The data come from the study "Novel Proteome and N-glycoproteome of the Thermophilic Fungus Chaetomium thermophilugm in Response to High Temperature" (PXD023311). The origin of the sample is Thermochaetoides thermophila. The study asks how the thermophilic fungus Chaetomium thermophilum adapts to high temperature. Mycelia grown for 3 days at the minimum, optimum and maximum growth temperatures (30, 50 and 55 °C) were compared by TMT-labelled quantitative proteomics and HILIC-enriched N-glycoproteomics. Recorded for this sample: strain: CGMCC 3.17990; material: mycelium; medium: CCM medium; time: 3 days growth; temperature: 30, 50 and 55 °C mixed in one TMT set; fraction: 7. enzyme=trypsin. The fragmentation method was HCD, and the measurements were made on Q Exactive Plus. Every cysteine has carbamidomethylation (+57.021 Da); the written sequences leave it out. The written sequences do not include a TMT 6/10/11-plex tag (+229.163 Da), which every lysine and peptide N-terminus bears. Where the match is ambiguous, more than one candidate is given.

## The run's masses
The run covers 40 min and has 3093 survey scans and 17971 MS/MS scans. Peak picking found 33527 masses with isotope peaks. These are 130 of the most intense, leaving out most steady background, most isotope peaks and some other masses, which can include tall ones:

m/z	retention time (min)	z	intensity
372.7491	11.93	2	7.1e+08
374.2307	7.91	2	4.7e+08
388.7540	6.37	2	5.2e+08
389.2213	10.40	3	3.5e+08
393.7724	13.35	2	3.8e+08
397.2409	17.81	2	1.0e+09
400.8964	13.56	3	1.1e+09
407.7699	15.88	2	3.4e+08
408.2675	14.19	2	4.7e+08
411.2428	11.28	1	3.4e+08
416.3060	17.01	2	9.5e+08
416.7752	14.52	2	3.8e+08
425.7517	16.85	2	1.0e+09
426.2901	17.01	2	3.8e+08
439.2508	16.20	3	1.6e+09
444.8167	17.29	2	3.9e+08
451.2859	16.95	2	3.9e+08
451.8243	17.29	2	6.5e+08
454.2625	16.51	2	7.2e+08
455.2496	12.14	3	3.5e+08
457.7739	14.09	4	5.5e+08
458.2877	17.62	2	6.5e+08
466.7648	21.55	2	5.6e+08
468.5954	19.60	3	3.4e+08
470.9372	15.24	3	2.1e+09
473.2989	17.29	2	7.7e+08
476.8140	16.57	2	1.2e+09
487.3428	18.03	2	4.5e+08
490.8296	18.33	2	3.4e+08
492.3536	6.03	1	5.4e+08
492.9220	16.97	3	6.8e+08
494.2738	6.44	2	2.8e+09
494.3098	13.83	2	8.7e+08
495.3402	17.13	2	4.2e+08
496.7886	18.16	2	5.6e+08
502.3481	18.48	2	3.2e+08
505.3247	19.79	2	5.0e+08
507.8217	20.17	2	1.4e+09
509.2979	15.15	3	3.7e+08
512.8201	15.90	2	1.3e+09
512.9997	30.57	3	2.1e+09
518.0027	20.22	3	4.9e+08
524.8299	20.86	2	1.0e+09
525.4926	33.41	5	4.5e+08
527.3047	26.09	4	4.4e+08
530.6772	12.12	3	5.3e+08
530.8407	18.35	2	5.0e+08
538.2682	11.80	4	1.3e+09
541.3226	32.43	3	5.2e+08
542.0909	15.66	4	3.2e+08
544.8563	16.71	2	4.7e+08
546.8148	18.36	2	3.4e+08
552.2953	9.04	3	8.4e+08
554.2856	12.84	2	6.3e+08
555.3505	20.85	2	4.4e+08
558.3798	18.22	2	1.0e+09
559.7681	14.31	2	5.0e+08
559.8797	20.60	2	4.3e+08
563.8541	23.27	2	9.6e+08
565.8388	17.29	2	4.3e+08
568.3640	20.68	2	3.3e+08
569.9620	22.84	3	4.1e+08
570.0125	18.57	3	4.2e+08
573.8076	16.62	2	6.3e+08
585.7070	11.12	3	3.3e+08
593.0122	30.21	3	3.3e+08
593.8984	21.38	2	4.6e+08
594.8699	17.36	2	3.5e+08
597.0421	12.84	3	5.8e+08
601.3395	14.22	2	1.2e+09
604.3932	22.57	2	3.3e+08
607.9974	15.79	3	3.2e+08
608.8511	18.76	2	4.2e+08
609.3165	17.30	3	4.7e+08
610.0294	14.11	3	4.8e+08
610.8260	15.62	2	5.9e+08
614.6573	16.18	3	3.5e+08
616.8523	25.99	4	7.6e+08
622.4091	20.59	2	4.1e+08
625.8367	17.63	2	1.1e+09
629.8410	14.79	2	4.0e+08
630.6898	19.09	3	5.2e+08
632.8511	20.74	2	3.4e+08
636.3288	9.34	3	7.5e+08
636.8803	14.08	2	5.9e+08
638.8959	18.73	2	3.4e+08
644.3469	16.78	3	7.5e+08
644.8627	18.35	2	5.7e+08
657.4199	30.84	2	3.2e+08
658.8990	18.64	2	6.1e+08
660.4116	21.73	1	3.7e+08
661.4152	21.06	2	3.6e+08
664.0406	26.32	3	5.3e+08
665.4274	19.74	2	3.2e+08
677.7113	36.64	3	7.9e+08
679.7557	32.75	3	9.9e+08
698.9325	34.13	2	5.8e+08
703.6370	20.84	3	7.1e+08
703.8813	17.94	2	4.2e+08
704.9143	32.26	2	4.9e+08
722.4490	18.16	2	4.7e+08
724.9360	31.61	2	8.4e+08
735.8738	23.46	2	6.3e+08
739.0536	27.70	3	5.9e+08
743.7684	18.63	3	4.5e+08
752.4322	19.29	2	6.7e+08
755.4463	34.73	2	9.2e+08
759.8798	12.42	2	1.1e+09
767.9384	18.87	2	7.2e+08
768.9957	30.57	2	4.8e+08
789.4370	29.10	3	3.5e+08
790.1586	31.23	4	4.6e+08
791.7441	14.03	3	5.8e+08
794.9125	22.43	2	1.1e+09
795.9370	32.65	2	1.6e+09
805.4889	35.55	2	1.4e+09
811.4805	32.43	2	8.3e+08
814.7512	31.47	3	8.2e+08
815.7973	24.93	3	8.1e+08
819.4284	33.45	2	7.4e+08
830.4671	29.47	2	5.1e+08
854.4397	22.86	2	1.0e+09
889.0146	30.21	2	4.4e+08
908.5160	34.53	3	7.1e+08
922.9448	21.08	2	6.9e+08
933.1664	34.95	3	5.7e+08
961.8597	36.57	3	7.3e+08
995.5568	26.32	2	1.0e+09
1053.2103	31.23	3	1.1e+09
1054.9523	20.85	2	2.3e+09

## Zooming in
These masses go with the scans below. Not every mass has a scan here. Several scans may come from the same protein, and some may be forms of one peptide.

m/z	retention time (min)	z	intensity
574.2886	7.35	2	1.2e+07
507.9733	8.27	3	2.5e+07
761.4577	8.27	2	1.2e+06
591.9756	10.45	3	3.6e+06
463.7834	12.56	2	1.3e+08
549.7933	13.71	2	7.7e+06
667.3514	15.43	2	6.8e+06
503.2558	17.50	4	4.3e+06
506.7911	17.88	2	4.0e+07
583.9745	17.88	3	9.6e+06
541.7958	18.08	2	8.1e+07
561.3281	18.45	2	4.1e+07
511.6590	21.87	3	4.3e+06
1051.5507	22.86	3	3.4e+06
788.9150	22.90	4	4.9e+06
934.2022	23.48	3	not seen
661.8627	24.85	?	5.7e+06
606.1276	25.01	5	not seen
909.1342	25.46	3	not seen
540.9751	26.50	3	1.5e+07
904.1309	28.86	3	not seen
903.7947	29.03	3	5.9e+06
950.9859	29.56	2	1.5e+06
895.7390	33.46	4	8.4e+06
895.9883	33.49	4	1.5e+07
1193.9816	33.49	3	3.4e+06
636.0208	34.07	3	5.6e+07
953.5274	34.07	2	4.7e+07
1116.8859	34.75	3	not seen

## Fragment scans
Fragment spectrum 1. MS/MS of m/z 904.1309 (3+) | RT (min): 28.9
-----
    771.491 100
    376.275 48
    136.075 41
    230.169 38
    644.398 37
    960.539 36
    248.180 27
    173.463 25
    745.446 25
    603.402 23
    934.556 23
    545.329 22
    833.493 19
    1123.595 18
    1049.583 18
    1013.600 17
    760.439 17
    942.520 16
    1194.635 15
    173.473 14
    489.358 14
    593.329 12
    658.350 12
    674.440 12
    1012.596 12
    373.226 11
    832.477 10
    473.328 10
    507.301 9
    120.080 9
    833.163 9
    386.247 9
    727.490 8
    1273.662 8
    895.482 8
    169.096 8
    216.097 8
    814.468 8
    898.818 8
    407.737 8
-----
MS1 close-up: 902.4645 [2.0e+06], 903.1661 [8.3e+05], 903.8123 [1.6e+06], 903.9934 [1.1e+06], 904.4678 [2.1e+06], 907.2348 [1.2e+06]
Fragment ions: {"136.075": "Y immonium", "169.096": "int(PA)", "216.097": "int(SQ)", "230.169": "whole tag", "376.275": "y1", "386.247": "y5^2", "489.358": "y2", "545.329": "b3", "603.402": "y3", "644.398": "b4", "674.440": "y4", "745.446": "b5", "771.491": "y5", "814.468": "b6-H2O", "832.477": "b6", "934.556": "y6", "942.520": "b7-H2O", "960.539": "b7", "1049.583": "y7", "1123.595": "b8", "1194.635": "b9"}
Best candidate: MLAVTSQYASESYDYPANLK via the M+1 peak (high, 99%)
Protein: Putative golgi vesicle protein (CTHT_0032960, G0S5H3, Chaetomium thermophilum)

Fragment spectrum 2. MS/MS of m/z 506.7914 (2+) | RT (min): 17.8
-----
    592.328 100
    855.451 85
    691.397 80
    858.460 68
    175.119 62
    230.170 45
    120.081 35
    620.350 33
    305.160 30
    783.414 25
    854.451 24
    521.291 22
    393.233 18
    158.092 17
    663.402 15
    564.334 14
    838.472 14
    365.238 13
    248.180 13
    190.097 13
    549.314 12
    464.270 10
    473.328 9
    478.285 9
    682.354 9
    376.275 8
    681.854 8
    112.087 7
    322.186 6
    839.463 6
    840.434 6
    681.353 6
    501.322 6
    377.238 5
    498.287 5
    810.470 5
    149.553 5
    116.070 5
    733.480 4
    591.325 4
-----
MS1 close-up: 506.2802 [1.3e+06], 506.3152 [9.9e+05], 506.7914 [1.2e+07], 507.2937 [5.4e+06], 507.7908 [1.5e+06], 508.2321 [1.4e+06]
Fragment ions: {"112.087": "R-NH3 immonium", "120.081": "F immonium", "158.092": "y1-NH3", "175.119": "y1", "230.170": "whole tag", "305.160": "y2-NH3", "322.186": "y2", "365.238": "a1", "393.233": "b1", "464.270": "b2", "521.291": "b3", "549.314": "y5", "564.334": "a4", "592.328": "b4", "620.350": "y6", "663.402": "a5", "691.397": "b5", "810.470": "a6", "838.472": "b6"}
Best candidate: YAGAVFR (high, 99%)
Protein: SMP-30/Gluconolactonase/LRE-like region domain-containing protein (CTHT_0024290, G0S5C2, Chaetomium thermophilum)

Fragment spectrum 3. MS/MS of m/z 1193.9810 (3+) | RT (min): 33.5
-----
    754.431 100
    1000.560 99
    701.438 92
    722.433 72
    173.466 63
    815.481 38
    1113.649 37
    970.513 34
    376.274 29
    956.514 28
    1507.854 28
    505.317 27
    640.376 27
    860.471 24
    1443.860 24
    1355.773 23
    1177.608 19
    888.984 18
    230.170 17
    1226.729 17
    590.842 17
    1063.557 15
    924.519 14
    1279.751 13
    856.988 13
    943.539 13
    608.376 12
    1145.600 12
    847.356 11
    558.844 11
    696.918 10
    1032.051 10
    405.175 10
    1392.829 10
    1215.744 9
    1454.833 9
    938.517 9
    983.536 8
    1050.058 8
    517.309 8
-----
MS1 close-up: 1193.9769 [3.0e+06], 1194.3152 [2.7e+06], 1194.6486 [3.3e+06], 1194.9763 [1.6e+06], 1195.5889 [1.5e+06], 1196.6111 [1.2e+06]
Fragment ions: {"230.170": "whole tag", "376.274": "y1", "505.317": "y2", "517.309": "b5^2", "590.842": "b6^2", "640.376": "b7^2", "696.918": "b8^2", "701.438": "y4", "754.431": "b9^2", "815.481": "y5", "860.471": "b11^2", "888.984": "b12^2", "943.539": "y6", "970.513": "b13^2", "983.536": "y7-NH3", "1000.560": "y7", "1063.557": "b14^2", "1113.649": "y8", "1177.608": "b16^2", "1215.744": "b7-CH4SO", "1226.729": "y9", "1279.751": "b7", "1355.773": "y10", "1392.829": "b8", "1443.860": "b9-CH4SO", "1454.833": "y11", "1507.854": "b9"}
Best candidate: M[Oxidation]KDIAFVLDPDGYWVEIIGQNPVEK (high, 99%)
Protein: Lactoylglutathione lyase (CTHT_0043200, G0SAR3, Chaetomium thermophilum)

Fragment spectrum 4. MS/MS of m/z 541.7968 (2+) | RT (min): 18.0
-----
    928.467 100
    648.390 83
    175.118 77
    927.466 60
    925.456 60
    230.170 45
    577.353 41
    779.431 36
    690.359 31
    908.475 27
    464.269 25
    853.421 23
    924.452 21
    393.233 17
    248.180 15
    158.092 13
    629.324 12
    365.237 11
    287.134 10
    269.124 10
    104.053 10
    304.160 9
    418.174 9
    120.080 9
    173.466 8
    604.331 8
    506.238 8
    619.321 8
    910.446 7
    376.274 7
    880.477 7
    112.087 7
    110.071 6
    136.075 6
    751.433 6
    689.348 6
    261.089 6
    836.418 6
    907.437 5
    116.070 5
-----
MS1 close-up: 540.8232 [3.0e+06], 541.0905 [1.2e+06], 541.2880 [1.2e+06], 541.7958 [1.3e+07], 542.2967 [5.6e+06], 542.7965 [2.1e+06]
Fragment ions: {"104.053": "M immonium", "112.087": "R-NH3 immonium", "136.075": "Y immonium", "158.092": "y1-NH3", "175.118": "y1", "230.170": "whole tag", "261.089": "int(ME)", "287.134": "y2-NH3", "304.160": "y2", "365.237": "a1", "393.233": "b1", "418.174": "y3-NH3", "464.269": "b2", "506.238": "y4", "577.353": "b3", "619.321": "y5", "648.390": "b4", "690.359": "y6", "751.433": "a5", "779.431": "b5", "880.477": "a6", "908.475": "b6"}
Best candidate: YALAMER (high, 99%)
Protein: Putative golgi vesicle protein (CTHT_0032960, G0S5H3, Chaetomium thermophilum)

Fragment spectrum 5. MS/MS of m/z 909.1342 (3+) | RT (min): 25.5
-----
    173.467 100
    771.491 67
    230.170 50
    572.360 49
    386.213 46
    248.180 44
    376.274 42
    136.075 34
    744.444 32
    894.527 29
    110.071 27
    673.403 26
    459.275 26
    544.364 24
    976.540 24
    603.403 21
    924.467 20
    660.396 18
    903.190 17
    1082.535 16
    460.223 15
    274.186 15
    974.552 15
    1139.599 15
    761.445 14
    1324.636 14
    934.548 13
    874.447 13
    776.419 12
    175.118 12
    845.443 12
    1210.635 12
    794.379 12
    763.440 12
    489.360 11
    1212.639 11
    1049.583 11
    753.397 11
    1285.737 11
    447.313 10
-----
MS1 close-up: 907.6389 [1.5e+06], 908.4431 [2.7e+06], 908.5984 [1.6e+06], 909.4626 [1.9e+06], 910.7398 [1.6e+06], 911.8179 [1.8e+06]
Fragment ions: {"136.075": "Y immonium", "230.170": "whole tag", "376.274": "y1", "489.360": "y2", "603.403": "y3", "660.396": "b4", "761.445": "b5", "771.491": "y5", "934.548": "y6", "976.540": "b7", "1049.583": "y7", "1139.599": "b8", "1210.635": "b9", "1212.639": "y8"}
Best candidate: M[Oxidation]LAVTSQYASESYDYPANLK (fairly high, 90%)
Protein: Putative golgi vesicle protein (CTHT_0032960, G0S5H3, Chaetomium thermophilum)

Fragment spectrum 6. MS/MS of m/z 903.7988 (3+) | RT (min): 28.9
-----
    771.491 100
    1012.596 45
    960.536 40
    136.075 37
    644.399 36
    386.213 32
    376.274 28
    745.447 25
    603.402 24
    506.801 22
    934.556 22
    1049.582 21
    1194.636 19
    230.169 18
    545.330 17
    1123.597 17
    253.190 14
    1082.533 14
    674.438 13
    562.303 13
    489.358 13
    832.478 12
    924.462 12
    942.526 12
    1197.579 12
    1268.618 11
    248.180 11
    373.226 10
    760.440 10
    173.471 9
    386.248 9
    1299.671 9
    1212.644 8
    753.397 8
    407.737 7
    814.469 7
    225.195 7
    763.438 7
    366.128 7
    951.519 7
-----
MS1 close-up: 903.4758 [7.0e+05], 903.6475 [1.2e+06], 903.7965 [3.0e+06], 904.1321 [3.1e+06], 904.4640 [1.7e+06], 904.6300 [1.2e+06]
Relative to scan 5, this peptide measures about 16.01 Da lighter. The peaks in common include that scan's y1, y2, y3, y5, y6, y7 and y8. Moved by the same mass: that scan's b4 to 644.399, b5 to 745.447, b7 to 960.536, b8 to 1123.597, b9 to 1194.636.
Fragment ions: {"136.075": "Y immonium", "230.169": "whole tag", "366.128": "int(SYD)", "376.274": "y1", "386.248": "y5^2", "489.358": "y2", "545.330": "b3", "603.402": "y3", "644.399": "b4", "674.438": "y4", "745.447": "b5", "771.491": "y5", "814.469": "b6-H2O", "832.478": "b6", "934.556": "y6", "942.526": "b7-H2O", "960.536": "b7", "1049.582": "y7", "1123.597": "b8", "1194.636": "b9", "1212.644": "y8", "1299.671": "y9"}
Best candidate: MLAVTSQYASESYDYPANLK (high, 99%)
Protein: Putative golgi vesicle protein (CTHT_0032960, G0S5H3, Chaetomium thermophilum)

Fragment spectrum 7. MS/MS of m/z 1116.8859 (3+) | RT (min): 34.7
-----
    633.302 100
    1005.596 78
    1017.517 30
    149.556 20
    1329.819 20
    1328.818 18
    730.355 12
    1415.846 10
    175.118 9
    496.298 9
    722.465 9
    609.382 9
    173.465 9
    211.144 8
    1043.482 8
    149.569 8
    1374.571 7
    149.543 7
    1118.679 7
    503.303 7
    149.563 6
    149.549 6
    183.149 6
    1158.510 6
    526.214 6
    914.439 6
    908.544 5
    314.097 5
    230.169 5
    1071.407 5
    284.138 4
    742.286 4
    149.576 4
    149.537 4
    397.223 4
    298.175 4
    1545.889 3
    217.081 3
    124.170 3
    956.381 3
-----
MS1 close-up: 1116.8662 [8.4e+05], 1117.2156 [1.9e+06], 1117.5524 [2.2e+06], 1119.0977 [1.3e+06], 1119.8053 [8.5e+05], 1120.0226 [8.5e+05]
Fragment ions: {"175.118": "y1", "183.149": "int(PL-CO)", "211.144": "int(PL)", "217.081": "int(SE)", "230.169": "whole tag", "284.138": "int(PW)", "298.175": "int(SPL)", "397.223": "int(IPW)", "496.298": "y4", "503.303": "y8^2", "526.214": "int(PPSED)", "609.382": "y5", "633.302": "b5", "722.465": "y6", "730.355": "b6", "908.544": "y7", "914.439": "b8", "1005.596": "y8", "1043.482": "b9", "1118.679": "y9", "1158.510": "b10", "1328.818": "y11", "1329.819": "y11+i", "1374.571": "b12", "1415.846": "y12"}
Best candidate: SSGGDPPSEDSEVDDTESPLIPWLIHLAR (high, 99%)
Protein: Uncharacterized protein (CTHT_0013540, G0S1G7, Chaetomium thermophilum)

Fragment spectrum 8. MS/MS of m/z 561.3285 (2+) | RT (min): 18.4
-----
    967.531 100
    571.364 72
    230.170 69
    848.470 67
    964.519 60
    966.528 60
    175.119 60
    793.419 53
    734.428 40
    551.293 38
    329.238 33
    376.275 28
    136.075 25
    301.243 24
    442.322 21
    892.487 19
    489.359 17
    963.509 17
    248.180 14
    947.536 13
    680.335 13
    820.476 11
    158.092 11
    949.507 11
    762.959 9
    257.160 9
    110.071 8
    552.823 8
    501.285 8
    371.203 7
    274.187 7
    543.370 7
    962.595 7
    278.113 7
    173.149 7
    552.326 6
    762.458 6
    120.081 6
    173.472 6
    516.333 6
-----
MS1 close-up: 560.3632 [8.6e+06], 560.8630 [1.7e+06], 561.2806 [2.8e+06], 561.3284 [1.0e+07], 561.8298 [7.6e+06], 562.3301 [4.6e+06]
Fragment ions: {"136.075": "Y immonium", "158.092": "y1-NH3", "175.119": "y1", "230.170": "whole tag", "257.160": "y2-NH3", "274.187": "y2", "278.113": "int(YN)", "301.243": "a1", "329.238": "b1", "371.203": "y3-NH3", "442.322": "b2", "543.370": "a3", "551.293": "y4", "552.326": "precursor-H2O^2", "552.823": "precursor-H2O^2+i", "571.364": "b3", "680.335": "y5", "734.428": "b4", "793.419": "y6", "820.476": "a5", "848.470": "b5", "947.536": "b6"}
Best candidate: VLEYNVR (high, 99%)
Protein: Putative bifunctional purine biosynthetic protein (CTHT_0070180, G0SHI9, Chaetomium thermophilum)

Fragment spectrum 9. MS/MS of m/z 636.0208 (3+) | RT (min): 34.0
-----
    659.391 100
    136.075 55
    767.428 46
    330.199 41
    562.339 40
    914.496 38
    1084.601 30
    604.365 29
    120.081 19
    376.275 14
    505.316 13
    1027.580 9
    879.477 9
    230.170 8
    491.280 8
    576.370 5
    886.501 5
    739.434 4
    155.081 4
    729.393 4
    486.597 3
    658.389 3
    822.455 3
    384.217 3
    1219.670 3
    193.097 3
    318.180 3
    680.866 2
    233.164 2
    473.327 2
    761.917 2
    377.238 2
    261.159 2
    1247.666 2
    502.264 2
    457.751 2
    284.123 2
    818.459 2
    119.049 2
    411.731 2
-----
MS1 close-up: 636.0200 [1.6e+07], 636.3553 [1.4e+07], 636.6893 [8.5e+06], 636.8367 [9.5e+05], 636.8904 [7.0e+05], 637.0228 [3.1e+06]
Fragment ions: {"120.081": "F immonium", "136.075": "Y immonium", "155.081": "int(PG)", "230.170": "whole tag", "233.164": "int(FL-CO)", "261.159": "int(FL)", "284.123": "int(PGE)", "318.180": "int(FLG)", "330.199": "y4^2", "376.275": "y1", "377.238": "b1", "411.731": "y5^2", "491.280": "b2", "505.316": "y2", "562.339": "y3", "576.370": "a3", "604.365": "b3", "659.391": "y4", "739.434": "a4", "767.428": "b4", "822.455": "y5", "879.477": "y6", "886.501": "a5", "914.496": "b5", "1027.580": "b6", "1084.601": "b7", "1219.670": "a8", "1247.666": "b8"}
Best candidate: FNLYFLGYPGEK (high, 99%)
Protein: Lactoylglutathione lyase (CTHT_0043200, G0SAR3, Chaetomium thermophilum)

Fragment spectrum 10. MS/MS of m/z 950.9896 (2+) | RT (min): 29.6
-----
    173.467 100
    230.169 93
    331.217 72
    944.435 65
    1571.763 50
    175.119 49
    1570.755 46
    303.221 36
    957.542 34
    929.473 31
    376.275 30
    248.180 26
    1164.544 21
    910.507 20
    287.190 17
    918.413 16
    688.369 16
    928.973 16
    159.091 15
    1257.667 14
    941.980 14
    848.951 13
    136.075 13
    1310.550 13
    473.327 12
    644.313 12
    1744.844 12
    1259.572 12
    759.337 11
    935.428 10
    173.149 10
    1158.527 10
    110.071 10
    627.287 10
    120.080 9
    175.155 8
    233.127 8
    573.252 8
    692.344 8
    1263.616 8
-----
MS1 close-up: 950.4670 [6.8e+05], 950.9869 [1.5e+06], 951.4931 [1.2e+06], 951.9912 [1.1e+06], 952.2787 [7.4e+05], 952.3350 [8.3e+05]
Fragment ions: {"159.091": "W immonium", "175.119": "y1", "230.169": "whole tag", "303.221": "a1", "331.217": "b1", "627.287": "y5-NH3", "644.313": "y5", "941.980": "precursor-H2O^2", "944.435": "y7", "957.542": "b7", "1158.527": "y9", "1257.667": "b9", "1259.572": "y10", "1570.755": "y13", "1571.763": "y13+i"}
Best candidate: TPTLTVDWNPAWDR (fairly high, 90%)
Protein: Nucleoporin NUP188 (NUP188, G0SFH5, Chaetomium thermophilum)

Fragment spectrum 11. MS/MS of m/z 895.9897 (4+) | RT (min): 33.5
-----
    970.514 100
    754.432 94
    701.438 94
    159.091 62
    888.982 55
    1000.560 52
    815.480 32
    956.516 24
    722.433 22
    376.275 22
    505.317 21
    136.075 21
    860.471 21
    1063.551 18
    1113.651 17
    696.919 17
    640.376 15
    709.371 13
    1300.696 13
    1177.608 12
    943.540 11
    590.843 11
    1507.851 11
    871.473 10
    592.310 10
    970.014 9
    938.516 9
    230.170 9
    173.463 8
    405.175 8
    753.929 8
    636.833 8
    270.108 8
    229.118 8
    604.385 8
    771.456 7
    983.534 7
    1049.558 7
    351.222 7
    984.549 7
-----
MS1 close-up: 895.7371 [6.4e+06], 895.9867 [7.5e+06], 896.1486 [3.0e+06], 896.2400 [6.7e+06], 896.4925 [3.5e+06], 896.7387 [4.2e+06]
Fragment ions: {"136.075": "Y immonium", "159.091": "W immonium", "229.118": "int(DI)", "230.170": "whole tag", "270.108": "int(PDG)", "351.222": "y4^2", "376.275": "y1", "505.317": "y2", "590.843": "b6^2", "604.385": "y3", "640.376": "b7^2", "696.919": "b8^2", "701.438": "y4", "754.432": "b9^2", "815.480": "y5", "860.471": "b11^2", "888.982": "b12^2", "943.540": "y6", "970.514": "b13^2", "983.534": "y7-NH3", "1000.560": "y7", "1063.551": "b14^2", "1113.651": "y8", "1177.608": "b16^2", "1507.851": "b9"}
Best candidate: M[Oxidation]KDIAFVLDPDGYWVEIIGQNPVEK via the M+1 peak (high, 99%)
Protein: Lactoylglutathione lyase (CTHT_0043200, G0SAR3, Chaetomium thermophilum)

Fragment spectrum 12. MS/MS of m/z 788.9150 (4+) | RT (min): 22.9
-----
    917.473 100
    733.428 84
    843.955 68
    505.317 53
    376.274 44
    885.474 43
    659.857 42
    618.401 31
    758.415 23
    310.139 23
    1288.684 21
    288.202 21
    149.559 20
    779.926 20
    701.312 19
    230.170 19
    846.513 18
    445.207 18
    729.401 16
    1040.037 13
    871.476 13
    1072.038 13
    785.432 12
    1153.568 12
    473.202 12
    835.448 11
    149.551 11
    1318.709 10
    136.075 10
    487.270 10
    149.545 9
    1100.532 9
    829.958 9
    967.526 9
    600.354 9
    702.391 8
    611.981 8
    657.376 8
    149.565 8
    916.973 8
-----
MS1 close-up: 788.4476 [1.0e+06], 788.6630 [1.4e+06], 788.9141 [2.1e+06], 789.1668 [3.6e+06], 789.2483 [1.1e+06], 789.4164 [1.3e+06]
Fragment ions: {"136.075": "Y immonium", "230.170": "whole tag", "310.139": "int(PPD)", "376.274": "y1", "473.202": "int(PPDY)", "487.270": "b2", "505.317": "y2", "600.354": "b3", "618.401": "y3", "657.376": "b4", "659.857": "y9^2", "701.312": "int(PPDYID)", "729.401": "b9^2", "733.428": "y4", "779.926": "b10^2", "785.432": "b5", "835.448": "b11-NH3^2", "843.955": "b11^2", "846.513": "y5", "917.473": "b12^2", "1072.038": "b15^2", "1100.532": "b8", "1153.568": "b16^2", "1318.709": "y9"}
Best candidate: EQLGQAEDKTQM[Oxidation]PPDYIDLEK via the M+1 peak (high, 99%)
Protein: Putative golgi vesicle protein (CTHT_0032960, G0S5H3, Chaetomium thermophilum)

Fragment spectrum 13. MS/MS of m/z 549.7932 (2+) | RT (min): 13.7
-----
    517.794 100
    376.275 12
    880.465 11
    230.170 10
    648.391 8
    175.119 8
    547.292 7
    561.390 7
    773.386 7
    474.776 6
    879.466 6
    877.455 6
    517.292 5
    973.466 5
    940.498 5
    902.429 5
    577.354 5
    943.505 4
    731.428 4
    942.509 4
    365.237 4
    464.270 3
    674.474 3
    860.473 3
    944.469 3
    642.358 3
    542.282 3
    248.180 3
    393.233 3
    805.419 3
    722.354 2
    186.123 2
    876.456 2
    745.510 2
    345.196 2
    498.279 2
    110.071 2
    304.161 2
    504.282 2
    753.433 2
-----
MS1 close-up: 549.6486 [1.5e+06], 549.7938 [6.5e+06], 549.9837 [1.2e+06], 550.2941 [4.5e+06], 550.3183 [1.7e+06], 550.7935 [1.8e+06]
Against scan 4, this peptide measures about 15.99 Da heavier. The peaks in common include scan 4's b1, b2, b3, b4, y1 and y2.
Fragment ions: {"175.119": "y1", "230.170": "whole tag", "304.161": "y2", "365.237": "a1", "393.233": "b1", "464.270": "b2", "517.794": "precursor-CH4SO^2", "577.354": "b3", "642.358": "y6-CH4SO", "648.391": "b4", "731.428": "b5-CH4SO", "860.473": "b6-CH4SO"}
Best candidate: YALAM[Oxidation]ER (fairly high, 90%)
Protein: Putative golgi vesicle protein (CTHT_0032960, G0S5H3, Chaetomium thermophilum)

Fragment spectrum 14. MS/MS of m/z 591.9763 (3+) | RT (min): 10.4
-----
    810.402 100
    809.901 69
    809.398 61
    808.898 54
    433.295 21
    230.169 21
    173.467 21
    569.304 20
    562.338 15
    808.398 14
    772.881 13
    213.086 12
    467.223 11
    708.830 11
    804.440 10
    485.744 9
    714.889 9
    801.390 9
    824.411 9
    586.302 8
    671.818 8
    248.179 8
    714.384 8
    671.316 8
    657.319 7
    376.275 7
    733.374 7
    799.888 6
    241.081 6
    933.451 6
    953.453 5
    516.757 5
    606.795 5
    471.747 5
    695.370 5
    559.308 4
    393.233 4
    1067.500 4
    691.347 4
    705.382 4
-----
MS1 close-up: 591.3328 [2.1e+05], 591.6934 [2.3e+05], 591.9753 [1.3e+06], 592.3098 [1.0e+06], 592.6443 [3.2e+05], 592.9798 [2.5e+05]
Fragment ions: {"230.169": "whole tag", "376.275": "y1", "393.233": "b1", "433.295": "y2", "485.744": "b5^2", "562.338": "y3", "586.302": "precursor-NH3^3", "606.795": "b8^2", "671.316": "b9^2", "671.818": "b9^2+i", "691.347": "y10^2", "695.370": "b3-NH3", "804.440": "y6", "824.411": "b4-NH3", "953.453": "b5-NH3", "1067.500": "b7-NH3"}
Best candidate: YYREEGGQEGK (high, 99%)
Protein: Required for respiratory growth protein 7, mitochondrial (CTHT_0029540, G0S8D9, Chaetomium thermophilum)

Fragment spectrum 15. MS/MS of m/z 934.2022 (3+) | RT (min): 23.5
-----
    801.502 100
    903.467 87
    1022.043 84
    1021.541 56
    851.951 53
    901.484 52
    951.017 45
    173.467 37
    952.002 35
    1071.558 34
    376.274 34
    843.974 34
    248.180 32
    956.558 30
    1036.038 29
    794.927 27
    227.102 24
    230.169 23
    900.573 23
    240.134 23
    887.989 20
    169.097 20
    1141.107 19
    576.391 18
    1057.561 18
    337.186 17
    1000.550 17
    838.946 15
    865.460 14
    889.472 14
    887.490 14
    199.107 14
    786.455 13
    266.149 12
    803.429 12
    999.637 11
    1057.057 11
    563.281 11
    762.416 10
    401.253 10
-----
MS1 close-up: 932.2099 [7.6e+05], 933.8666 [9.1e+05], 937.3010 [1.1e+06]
Fragment ions: {"230.169": "whole tag", "376.274": "y1", "401.253": "y5^2", "576.391": "y3", "794.927": "b13^2", "801.502": "y5", "851.951": "b14^2", "900.573": "y6", "901.484": "b15^2", "951.017": "b16^2", "999.637": "y7", "1000.550": "b17^2"}
Best candidate: SALRPYIAPTSSDNVVVPQSLK (fairly high, 90%)
Protein: Pre-rRNA-processing protein RIX1 (CTHT_0025150, G0S5R0, Chaetomium thermophilum)

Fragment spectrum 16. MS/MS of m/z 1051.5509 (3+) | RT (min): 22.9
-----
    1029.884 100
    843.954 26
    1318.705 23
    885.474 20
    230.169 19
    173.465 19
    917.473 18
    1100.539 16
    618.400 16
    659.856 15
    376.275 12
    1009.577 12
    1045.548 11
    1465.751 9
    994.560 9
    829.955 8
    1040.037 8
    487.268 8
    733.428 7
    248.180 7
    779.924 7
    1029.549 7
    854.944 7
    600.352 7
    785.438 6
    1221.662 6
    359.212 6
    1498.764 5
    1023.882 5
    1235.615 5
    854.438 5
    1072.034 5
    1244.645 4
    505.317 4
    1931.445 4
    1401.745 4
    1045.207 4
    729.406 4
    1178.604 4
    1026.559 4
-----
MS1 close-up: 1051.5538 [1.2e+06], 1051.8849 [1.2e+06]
Fragment ions: {"230.169": "whole tag", "359.212": "b1", "376.275": "y1", "487.268": "b2", "505.317": "y2", "600.352": "b3", "618.400": "y3", "659.856": "y9^2", "729.406": "b9^2", "733.428": "y4", "779.924": "b10^2", "785.438": "b5", "843.954": "b11^2", "917.473": "b12^2", "994.560": "y13-CH4SO^2", "1009.577": "y6", "1026.559": "y13^2", "1029.884": "precursor-CH4SO^3", "1045.207": "precursor-H2O^3", "1045.548": "precursor-NH3^3", "1072.034": "b15^2", "1100.539": "b8", "1221.662": "y8", "1318.705": "y9", "1401.745": "y10-CH4SO", "1465.751": "y10"}
Best candidate: EQLGQAEDKTQM[Oxidation]PPDYIDLEK via the M+1 peak (high, 99%)
Protein: Putative golgi vesicle protein (CTHT_0032960, G0S5H3, Chaetomium thermophilum)

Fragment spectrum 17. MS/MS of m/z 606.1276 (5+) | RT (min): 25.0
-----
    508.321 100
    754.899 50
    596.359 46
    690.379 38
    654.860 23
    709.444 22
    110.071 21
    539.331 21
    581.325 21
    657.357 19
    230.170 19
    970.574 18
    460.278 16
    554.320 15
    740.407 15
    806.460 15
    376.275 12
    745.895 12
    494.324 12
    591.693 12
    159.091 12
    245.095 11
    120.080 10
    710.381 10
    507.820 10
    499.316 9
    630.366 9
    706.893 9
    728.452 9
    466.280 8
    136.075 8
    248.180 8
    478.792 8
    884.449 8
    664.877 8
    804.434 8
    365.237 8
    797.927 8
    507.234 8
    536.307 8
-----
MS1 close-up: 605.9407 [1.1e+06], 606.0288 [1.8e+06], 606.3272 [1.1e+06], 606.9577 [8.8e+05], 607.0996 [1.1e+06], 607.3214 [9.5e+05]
Fragment ions: none made
Best candidate: unidentified

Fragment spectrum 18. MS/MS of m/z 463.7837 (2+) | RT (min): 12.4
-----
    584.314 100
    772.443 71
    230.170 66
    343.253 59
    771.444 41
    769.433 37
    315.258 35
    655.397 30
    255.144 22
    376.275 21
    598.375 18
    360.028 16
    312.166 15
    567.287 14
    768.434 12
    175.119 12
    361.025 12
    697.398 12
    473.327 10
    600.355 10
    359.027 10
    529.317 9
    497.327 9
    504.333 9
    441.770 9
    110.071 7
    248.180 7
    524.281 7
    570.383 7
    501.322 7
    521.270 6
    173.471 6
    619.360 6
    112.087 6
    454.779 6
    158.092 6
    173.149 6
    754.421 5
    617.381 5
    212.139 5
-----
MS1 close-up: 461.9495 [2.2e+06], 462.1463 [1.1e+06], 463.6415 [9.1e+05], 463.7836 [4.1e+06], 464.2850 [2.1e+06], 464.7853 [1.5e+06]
Fragment ions: {"112.087": "R-NH3 immonium", "158.092": "y1-NH3", "175.119": "y1", "230.170": "whole tag", "255.144": "y2-NH3", "312.166": "y3-NH3", "315.258": "a1", "343.253": "b1", "454.779": "precursor-H2O^2", "497.327": "b3", "567.287": "y6-NH3", "570.383": "a4", "584.314": "y6", "598.375": "b4", "655.397": "b5"}
Best candidate: LPGTGPR (high, 99%)
Protein: Putative golgi vesicle protein (CTHT_0032960, G0S5H3, Chaetomium thermophilum)

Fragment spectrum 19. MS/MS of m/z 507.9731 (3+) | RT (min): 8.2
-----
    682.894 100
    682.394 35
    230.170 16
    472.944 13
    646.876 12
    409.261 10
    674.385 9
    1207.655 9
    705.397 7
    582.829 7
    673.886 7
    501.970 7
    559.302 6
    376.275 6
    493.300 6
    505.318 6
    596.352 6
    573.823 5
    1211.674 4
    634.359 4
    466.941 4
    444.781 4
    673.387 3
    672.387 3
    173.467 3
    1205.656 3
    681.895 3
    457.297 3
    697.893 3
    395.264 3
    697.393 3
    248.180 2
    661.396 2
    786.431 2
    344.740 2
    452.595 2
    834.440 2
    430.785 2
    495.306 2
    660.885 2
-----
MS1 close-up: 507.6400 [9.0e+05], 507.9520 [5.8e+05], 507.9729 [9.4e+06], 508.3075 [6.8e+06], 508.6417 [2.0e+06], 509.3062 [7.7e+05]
Fragment ions: {"230.170": "whole tag", "344.740": "b2^2", "376.275": "y1", "409.261": "b3^2", "444.781": "b4^2", "501.970": "precursor-H2O^3", "505.318": "y2", "573.823": "b6^2", "596.352": "y6^2", "634.359": "y3", "705.397": "y4", "834.440": "y5"}
Best candidate: TKEAEEK (high, 99%)
Protein: Methyltransferase-like protein (CTHT_0004390, G0RZV9, Chaetomium thermophilum)

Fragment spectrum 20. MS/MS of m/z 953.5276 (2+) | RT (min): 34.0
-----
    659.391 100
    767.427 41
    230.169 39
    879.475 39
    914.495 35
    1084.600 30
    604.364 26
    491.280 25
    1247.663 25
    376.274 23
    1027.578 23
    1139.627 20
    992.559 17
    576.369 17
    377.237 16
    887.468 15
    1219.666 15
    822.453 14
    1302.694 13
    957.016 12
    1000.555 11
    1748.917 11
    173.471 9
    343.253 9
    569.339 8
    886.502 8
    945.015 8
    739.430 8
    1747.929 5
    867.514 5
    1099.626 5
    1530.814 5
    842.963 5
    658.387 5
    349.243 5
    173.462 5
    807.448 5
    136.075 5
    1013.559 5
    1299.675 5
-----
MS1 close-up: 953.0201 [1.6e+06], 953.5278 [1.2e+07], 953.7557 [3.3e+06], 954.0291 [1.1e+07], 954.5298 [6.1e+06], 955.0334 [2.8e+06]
The same neutral mass as scan 9, in a different charge state and at about the same time. The peaks in common include scan 9's b5, b6, b7, b8, y1, y4, y5 and y6.
Fragment ions: {"136.075": "Y immonium", "230.169": "whole tag", "349.243": "a1", "376.274": "y1", "377.237": "b1", "491.280": "b2", "576.369": "a3", "604.364": "b3", "659.391": "y4", "739.430": "a4", "767.427": "b4", "822.453": "y5", "879.475": "y6", "886.502": "a5", "914.495": "b5", "945.015": "precursor-NH3^2", "992.559": "y7", "1027.578": "b6", "1084.600": "b7", "1139.627": "y8", "1219.666": "a8", "1247.663": "b8", "1302.694": "y9"}
Best candidate: FNLYFLGYPGEK (high, 99%)
Protein: Lactoylglutathione lyase (CTHT_0043200, G0SAR3, Chaetomium thermophilum)

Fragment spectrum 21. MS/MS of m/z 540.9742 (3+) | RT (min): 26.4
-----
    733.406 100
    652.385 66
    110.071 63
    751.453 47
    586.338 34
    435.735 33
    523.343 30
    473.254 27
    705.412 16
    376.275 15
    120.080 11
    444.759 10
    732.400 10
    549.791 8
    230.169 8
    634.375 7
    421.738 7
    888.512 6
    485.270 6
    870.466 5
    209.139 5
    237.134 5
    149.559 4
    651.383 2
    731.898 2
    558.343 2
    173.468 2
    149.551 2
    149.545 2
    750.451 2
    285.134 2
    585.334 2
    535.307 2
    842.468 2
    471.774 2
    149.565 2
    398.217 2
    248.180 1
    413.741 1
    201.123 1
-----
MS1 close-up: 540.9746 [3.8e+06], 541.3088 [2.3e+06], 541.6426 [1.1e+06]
Fragment ions: {"110.071": "H immonium", "120.080": "F immonium", "209.139": "int(HV-CO)", "230.169": "whole tag", "237.134": "int(HV)", "285.134": "int(FH)", "376.275": "y1", "398.217": "int(LFH)", "435.735": "b6^2", "444.759": "y5^2", "473.254": "b3", "485.270": "b7^2", "523.343": "y2", "549.791": "b8^2", "558.343": "a4", "586.338": "b4", "634.375": "y3-H2O", "652.385": "y3", "705.412": "a5", "733.406": "b5", "751.453": "y4", "842.468": "a6", "870.466": "b6", "888.512": "y5"}
Best candidate: AGDLFHVEFK (high, 99%)
Protein: ABM domain-containing protein (CTHT_0059840, G0SEV5, Chaetomium thermophilum)

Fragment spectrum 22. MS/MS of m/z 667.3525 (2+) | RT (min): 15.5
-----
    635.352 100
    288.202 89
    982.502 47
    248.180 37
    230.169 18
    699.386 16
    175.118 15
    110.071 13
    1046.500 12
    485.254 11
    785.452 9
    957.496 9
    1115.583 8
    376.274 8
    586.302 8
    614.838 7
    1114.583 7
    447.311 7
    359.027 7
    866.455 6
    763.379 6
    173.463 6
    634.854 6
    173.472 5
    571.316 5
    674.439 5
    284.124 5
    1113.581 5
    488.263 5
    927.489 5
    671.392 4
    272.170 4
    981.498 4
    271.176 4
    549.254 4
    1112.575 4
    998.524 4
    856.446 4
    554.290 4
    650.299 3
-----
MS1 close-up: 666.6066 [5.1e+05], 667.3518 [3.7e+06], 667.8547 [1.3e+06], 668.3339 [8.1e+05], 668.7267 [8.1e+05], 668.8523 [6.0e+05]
Fragment ions: {"175.118": "y1", "230.169": "whole tag", "271.176": "y2-NH3", "284.124": "int(PAD)", "288.202": "y2", "485.254": "b3-CH4SO", "549.254": "b3", "554.290": "y5-NH3", "571.316": "y5", "586.302": "b4-CH4SO", "635.352": "precursor-CH4SO^2", "650.299": "b4", "699.386": "b5-CH4SO", "763.379": "b5", "785.452": "y7", "957.496": "y9", "982.502": "b8-CH4SO", "1046.500": "b8"}
Best candidate: M[Oxidation]GDTIPADIR (high, 99%)
Protein: P-type Na(+) transporter (CTHT_0049790, G0SBC9, Chaetomium thermophilum)

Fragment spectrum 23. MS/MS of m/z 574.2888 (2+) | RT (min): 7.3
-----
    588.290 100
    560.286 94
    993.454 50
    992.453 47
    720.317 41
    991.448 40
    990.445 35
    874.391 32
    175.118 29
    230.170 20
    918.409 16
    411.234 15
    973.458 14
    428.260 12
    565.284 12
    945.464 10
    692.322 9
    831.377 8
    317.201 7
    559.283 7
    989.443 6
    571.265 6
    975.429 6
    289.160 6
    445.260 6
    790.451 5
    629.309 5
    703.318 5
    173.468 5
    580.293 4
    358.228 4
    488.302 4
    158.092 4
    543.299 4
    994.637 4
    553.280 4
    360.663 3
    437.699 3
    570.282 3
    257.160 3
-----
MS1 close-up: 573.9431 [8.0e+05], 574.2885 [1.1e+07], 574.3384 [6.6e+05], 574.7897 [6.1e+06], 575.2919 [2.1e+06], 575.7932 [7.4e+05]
Fragment ions: {"158.092": "y1-NH3", "175.118": "y1", "230.170": "whole tag", "257.160": "y2-NH3", "317.201": "b1", "411.234": "y4-NH3", "428.260": "y4", "445.260": "b2", "560.286": "b3", "565.284": "precursor-H2O^2", "571.265": "y5-NH3", "588.290": "y5", "692.322": "a4", "703.318": "y6", "720.317": "b4", "831.377": "y7", "874.391": "b6", "945.464": "a7", "973.458": "b7"}
Best candidate: SQDCPGVR (high, 99%)
Protein: 37S ribosomal protein S12-like protein (CTHT_0037120, G0S7Q0, Chaetomium thermophilum)

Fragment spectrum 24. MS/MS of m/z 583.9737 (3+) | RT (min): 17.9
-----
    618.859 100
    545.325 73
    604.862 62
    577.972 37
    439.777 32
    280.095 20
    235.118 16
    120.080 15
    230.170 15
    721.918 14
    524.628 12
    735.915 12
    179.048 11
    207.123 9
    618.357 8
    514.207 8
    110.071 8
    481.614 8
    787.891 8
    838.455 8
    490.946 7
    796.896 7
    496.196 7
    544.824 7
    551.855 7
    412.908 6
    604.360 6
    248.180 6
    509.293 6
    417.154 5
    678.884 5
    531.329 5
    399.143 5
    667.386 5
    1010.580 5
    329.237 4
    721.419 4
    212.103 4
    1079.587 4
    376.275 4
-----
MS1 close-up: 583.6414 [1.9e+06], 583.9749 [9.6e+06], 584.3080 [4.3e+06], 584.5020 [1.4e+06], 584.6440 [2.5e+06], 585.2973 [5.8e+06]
Fragment ions: {"110.071": "H immonium", "120.080": "F immonium", "179.048": "y1", "207.123": "int(PH-CO)", "212.103": "int(PN)", "230.170": "whole tag", "235.118": "int(PH)", "280.095": "y2", "399.143": "y3-H2O", "417.154": "y3", "439.777": "b4^2", "496.196": "y4-H2O", "514.207": "y4", "545.325": "b6^2", "577.972": "precursor-H2O^3", "618.859": "b7^2", "667.386": "b8^2", "735.915": "b9^2"}
Best candidate: FSGKPNFPHTC (high, 99%)
Protein: Lactoylglutathione lyase (CTHT_0043200, G0SAR3, Chaetomium thermophilum)

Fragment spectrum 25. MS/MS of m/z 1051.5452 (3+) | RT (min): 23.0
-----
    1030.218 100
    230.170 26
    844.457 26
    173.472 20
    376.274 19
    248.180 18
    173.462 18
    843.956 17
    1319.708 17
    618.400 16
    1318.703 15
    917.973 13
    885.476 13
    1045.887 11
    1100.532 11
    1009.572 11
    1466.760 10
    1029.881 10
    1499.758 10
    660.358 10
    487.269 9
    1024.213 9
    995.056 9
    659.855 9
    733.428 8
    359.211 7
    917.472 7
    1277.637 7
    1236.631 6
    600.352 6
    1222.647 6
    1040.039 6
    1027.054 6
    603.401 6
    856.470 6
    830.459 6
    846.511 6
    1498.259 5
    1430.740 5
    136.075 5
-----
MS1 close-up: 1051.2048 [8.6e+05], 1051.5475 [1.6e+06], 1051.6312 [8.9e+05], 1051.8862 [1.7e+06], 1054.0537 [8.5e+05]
Fragment ions: {"136.075": "Y immonium", "230.170": "whole tag", "359.211": "b1", "376.274": "y1", "487.269": "b2", "600.352": "b3", "618.400": "y3", "659.855": "y9^2", "660.358": "y9^2+i", "733.428": "y4", "846.511": "y5", "856.470": "b6", "1009.572": "y6", "1027.054": "y13^2", "1100.532": "b8", "1318.703": "y9", "1319.708": "y9+i"}
Best candidate: EQLGQAEDKTQ[Deamidated]M[Oxidation]PPDYIDLEK (low, 50%) or EQLGQAEDKTQM[Oxidation]PPDYIDLEK via the M+1 peak (low, 40%)
The extra dalton could be deamidation or an isotope peak.
Protein: Putative golgi vesicle protein (CTHT_0032960, G0S5H3, Chaetomium thermophilum)

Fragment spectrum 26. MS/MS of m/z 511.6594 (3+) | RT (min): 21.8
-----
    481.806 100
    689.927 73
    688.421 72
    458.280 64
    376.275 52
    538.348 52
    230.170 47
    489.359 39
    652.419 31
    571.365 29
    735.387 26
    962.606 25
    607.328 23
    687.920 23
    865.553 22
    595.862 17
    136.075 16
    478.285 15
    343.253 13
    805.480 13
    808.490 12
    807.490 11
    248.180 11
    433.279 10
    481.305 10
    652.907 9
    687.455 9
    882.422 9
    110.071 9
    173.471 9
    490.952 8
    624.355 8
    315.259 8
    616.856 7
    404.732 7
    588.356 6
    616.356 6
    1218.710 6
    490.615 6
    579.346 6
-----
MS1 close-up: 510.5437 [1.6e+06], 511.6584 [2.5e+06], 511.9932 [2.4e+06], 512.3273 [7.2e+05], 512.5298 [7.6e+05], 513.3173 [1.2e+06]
Fragment ions: none made
Best candidate: unknown

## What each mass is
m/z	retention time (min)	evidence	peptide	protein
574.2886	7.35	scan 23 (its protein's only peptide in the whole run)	SQDCPGVR	37S ribosomal protein S12-like protein (G0S7Q0) (rests on one peptide)
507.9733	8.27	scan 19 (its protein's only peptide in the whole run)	TKEAEEK	Methyltransferase-like protein (G0RZV9) (rests on one peptide)
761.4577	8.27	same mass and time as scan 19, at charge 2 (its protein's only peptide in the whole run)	TKEAEEK	Methyltransferase-like protein (G0RZV9) (rests on one peptide)
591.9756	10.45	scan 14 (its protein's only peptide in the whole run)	YYREEGGQEGK	Required for respiratory growth protein 7, mitochondrial (G0S8D9) (rests on one peptide)
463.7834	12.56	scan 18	LPGTGPR	Putative golgi vesicle protein (G0S5H3)
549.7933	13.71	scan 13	YALAM[Oxidation]ER	Putative golgi vesicle protein (G0S5H3)
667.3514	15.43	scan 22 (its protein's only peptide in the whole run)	M[Oxidation]GDTIPADIR	P-type Na(+) transporter (G0SBC9) (rests on one peptide)
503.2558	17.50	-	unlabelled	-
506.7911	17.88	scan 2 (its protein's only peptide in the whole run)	YAGAVFR	SMP-30/Gluconolactonase/LRE-like region domain-containing protein (G0S5C2) (rests on one peptide)
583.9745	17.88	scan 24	FSGKPNFPHTC	Lactoylglutathione lyase (G0SAR3)
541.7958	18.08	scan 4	YALAMER	Putative golgi vesicle protein (G0S5H3)
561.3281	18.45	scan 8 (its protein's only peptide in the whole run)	VLEYNVR	Putative bifunctional purine biosynthetic protein (G0SHI9) (rests on one peptide)
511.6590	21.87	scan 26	unlabelled	-
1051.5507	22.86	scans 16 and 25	EQLGQAEDKTQM[Oxidation]PPDYIDLEK via the M+1 peak	Putative golgi vesicle protein (G0S5H3)
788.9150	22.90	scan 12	EQLGQAEDKTQM[Oxidation]PPDYIDLEK via the M+1 peak	Putative golgi vesicle protein (G0S5H3)
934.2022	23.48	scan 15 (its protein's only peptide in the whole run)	SALRPYIAPTSSDNVVVPQSLK	Pre-rRNA-processing protein RIX1 (G0S5R0) (rests on one peptide)
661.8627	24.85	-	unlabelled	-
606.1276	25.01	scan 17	unlabelled	-
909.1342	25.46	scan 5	M[Oxidation]LAVTSQYASESYDYPANLK	Putative golgi vesicle protein (G0S5H3)
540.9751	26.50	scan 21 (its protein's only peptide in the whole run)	AGDLFHVEFK	ABM domain-containing protein (G0SEV5) (rests on one peptide)
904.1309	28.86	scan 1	MLAVTSQYASESYDYPANLK via the M+1 peak	Putative golgi vesicle protein (G0S5H3)
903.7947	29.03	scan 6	MLAVTSQYASESYDYPANLK	Putative golgi vesicle protein (G0S5H3)
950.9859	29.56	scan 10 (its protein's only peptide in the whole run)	TPTLTVDWNPAWDR	NUP188 (rests on one peptide)
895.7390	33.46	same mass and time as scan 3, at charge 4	M[Oxidation]KDIAFVLDPDGYWVEIIGQNPVEK	Lactoylglutathione lyase (G0SAR3)
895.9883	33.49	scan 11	M[Oxidation]KDIAFVLDPDGYWVEIIGQNPVEK via the M+1 peak	Lactoylglutathione lyase (G0SAR3)
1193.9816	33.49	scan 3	M[Oxidation]KDIAFVLDPDGYWVEIIGQNPVEK	Lactoylglutathione lyase (G0SAR3)
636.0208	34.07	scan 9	FNLYFLGYPGEK	Lactoylglutathione lyase (G0SAR3)
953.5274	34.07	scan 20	FNLYFLGYPGEK	Lactoylglutathione lyase (G0SAR3)
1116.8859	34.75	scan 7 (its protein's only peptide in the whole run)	SSGGDPPSEDSEVDDTESPLIPWLIHLAR	Uncharacterized protein (G0S1G7) (rests on one peptide)

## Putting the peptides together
- Scans 1, 4, 5, 6, 12, 13, 16, 18 and 25: 4 peptides of Putative golgi vesicle protein (CTHT_0032960, G0S5H3, Chaetomium thermophilum). These scans cover residues 31-51, 63-82, 159-165 and 224-230 of its 321 residues.
- Scans 3, 9, 11, 20 and 24: 3 peptides of Lactoylglutathione lyase (CTHT_0043200, G0SAR3, Chaetomium thermophilum). These scans cover residues 133-157, 207-218 and 315-325 of its 325 residues.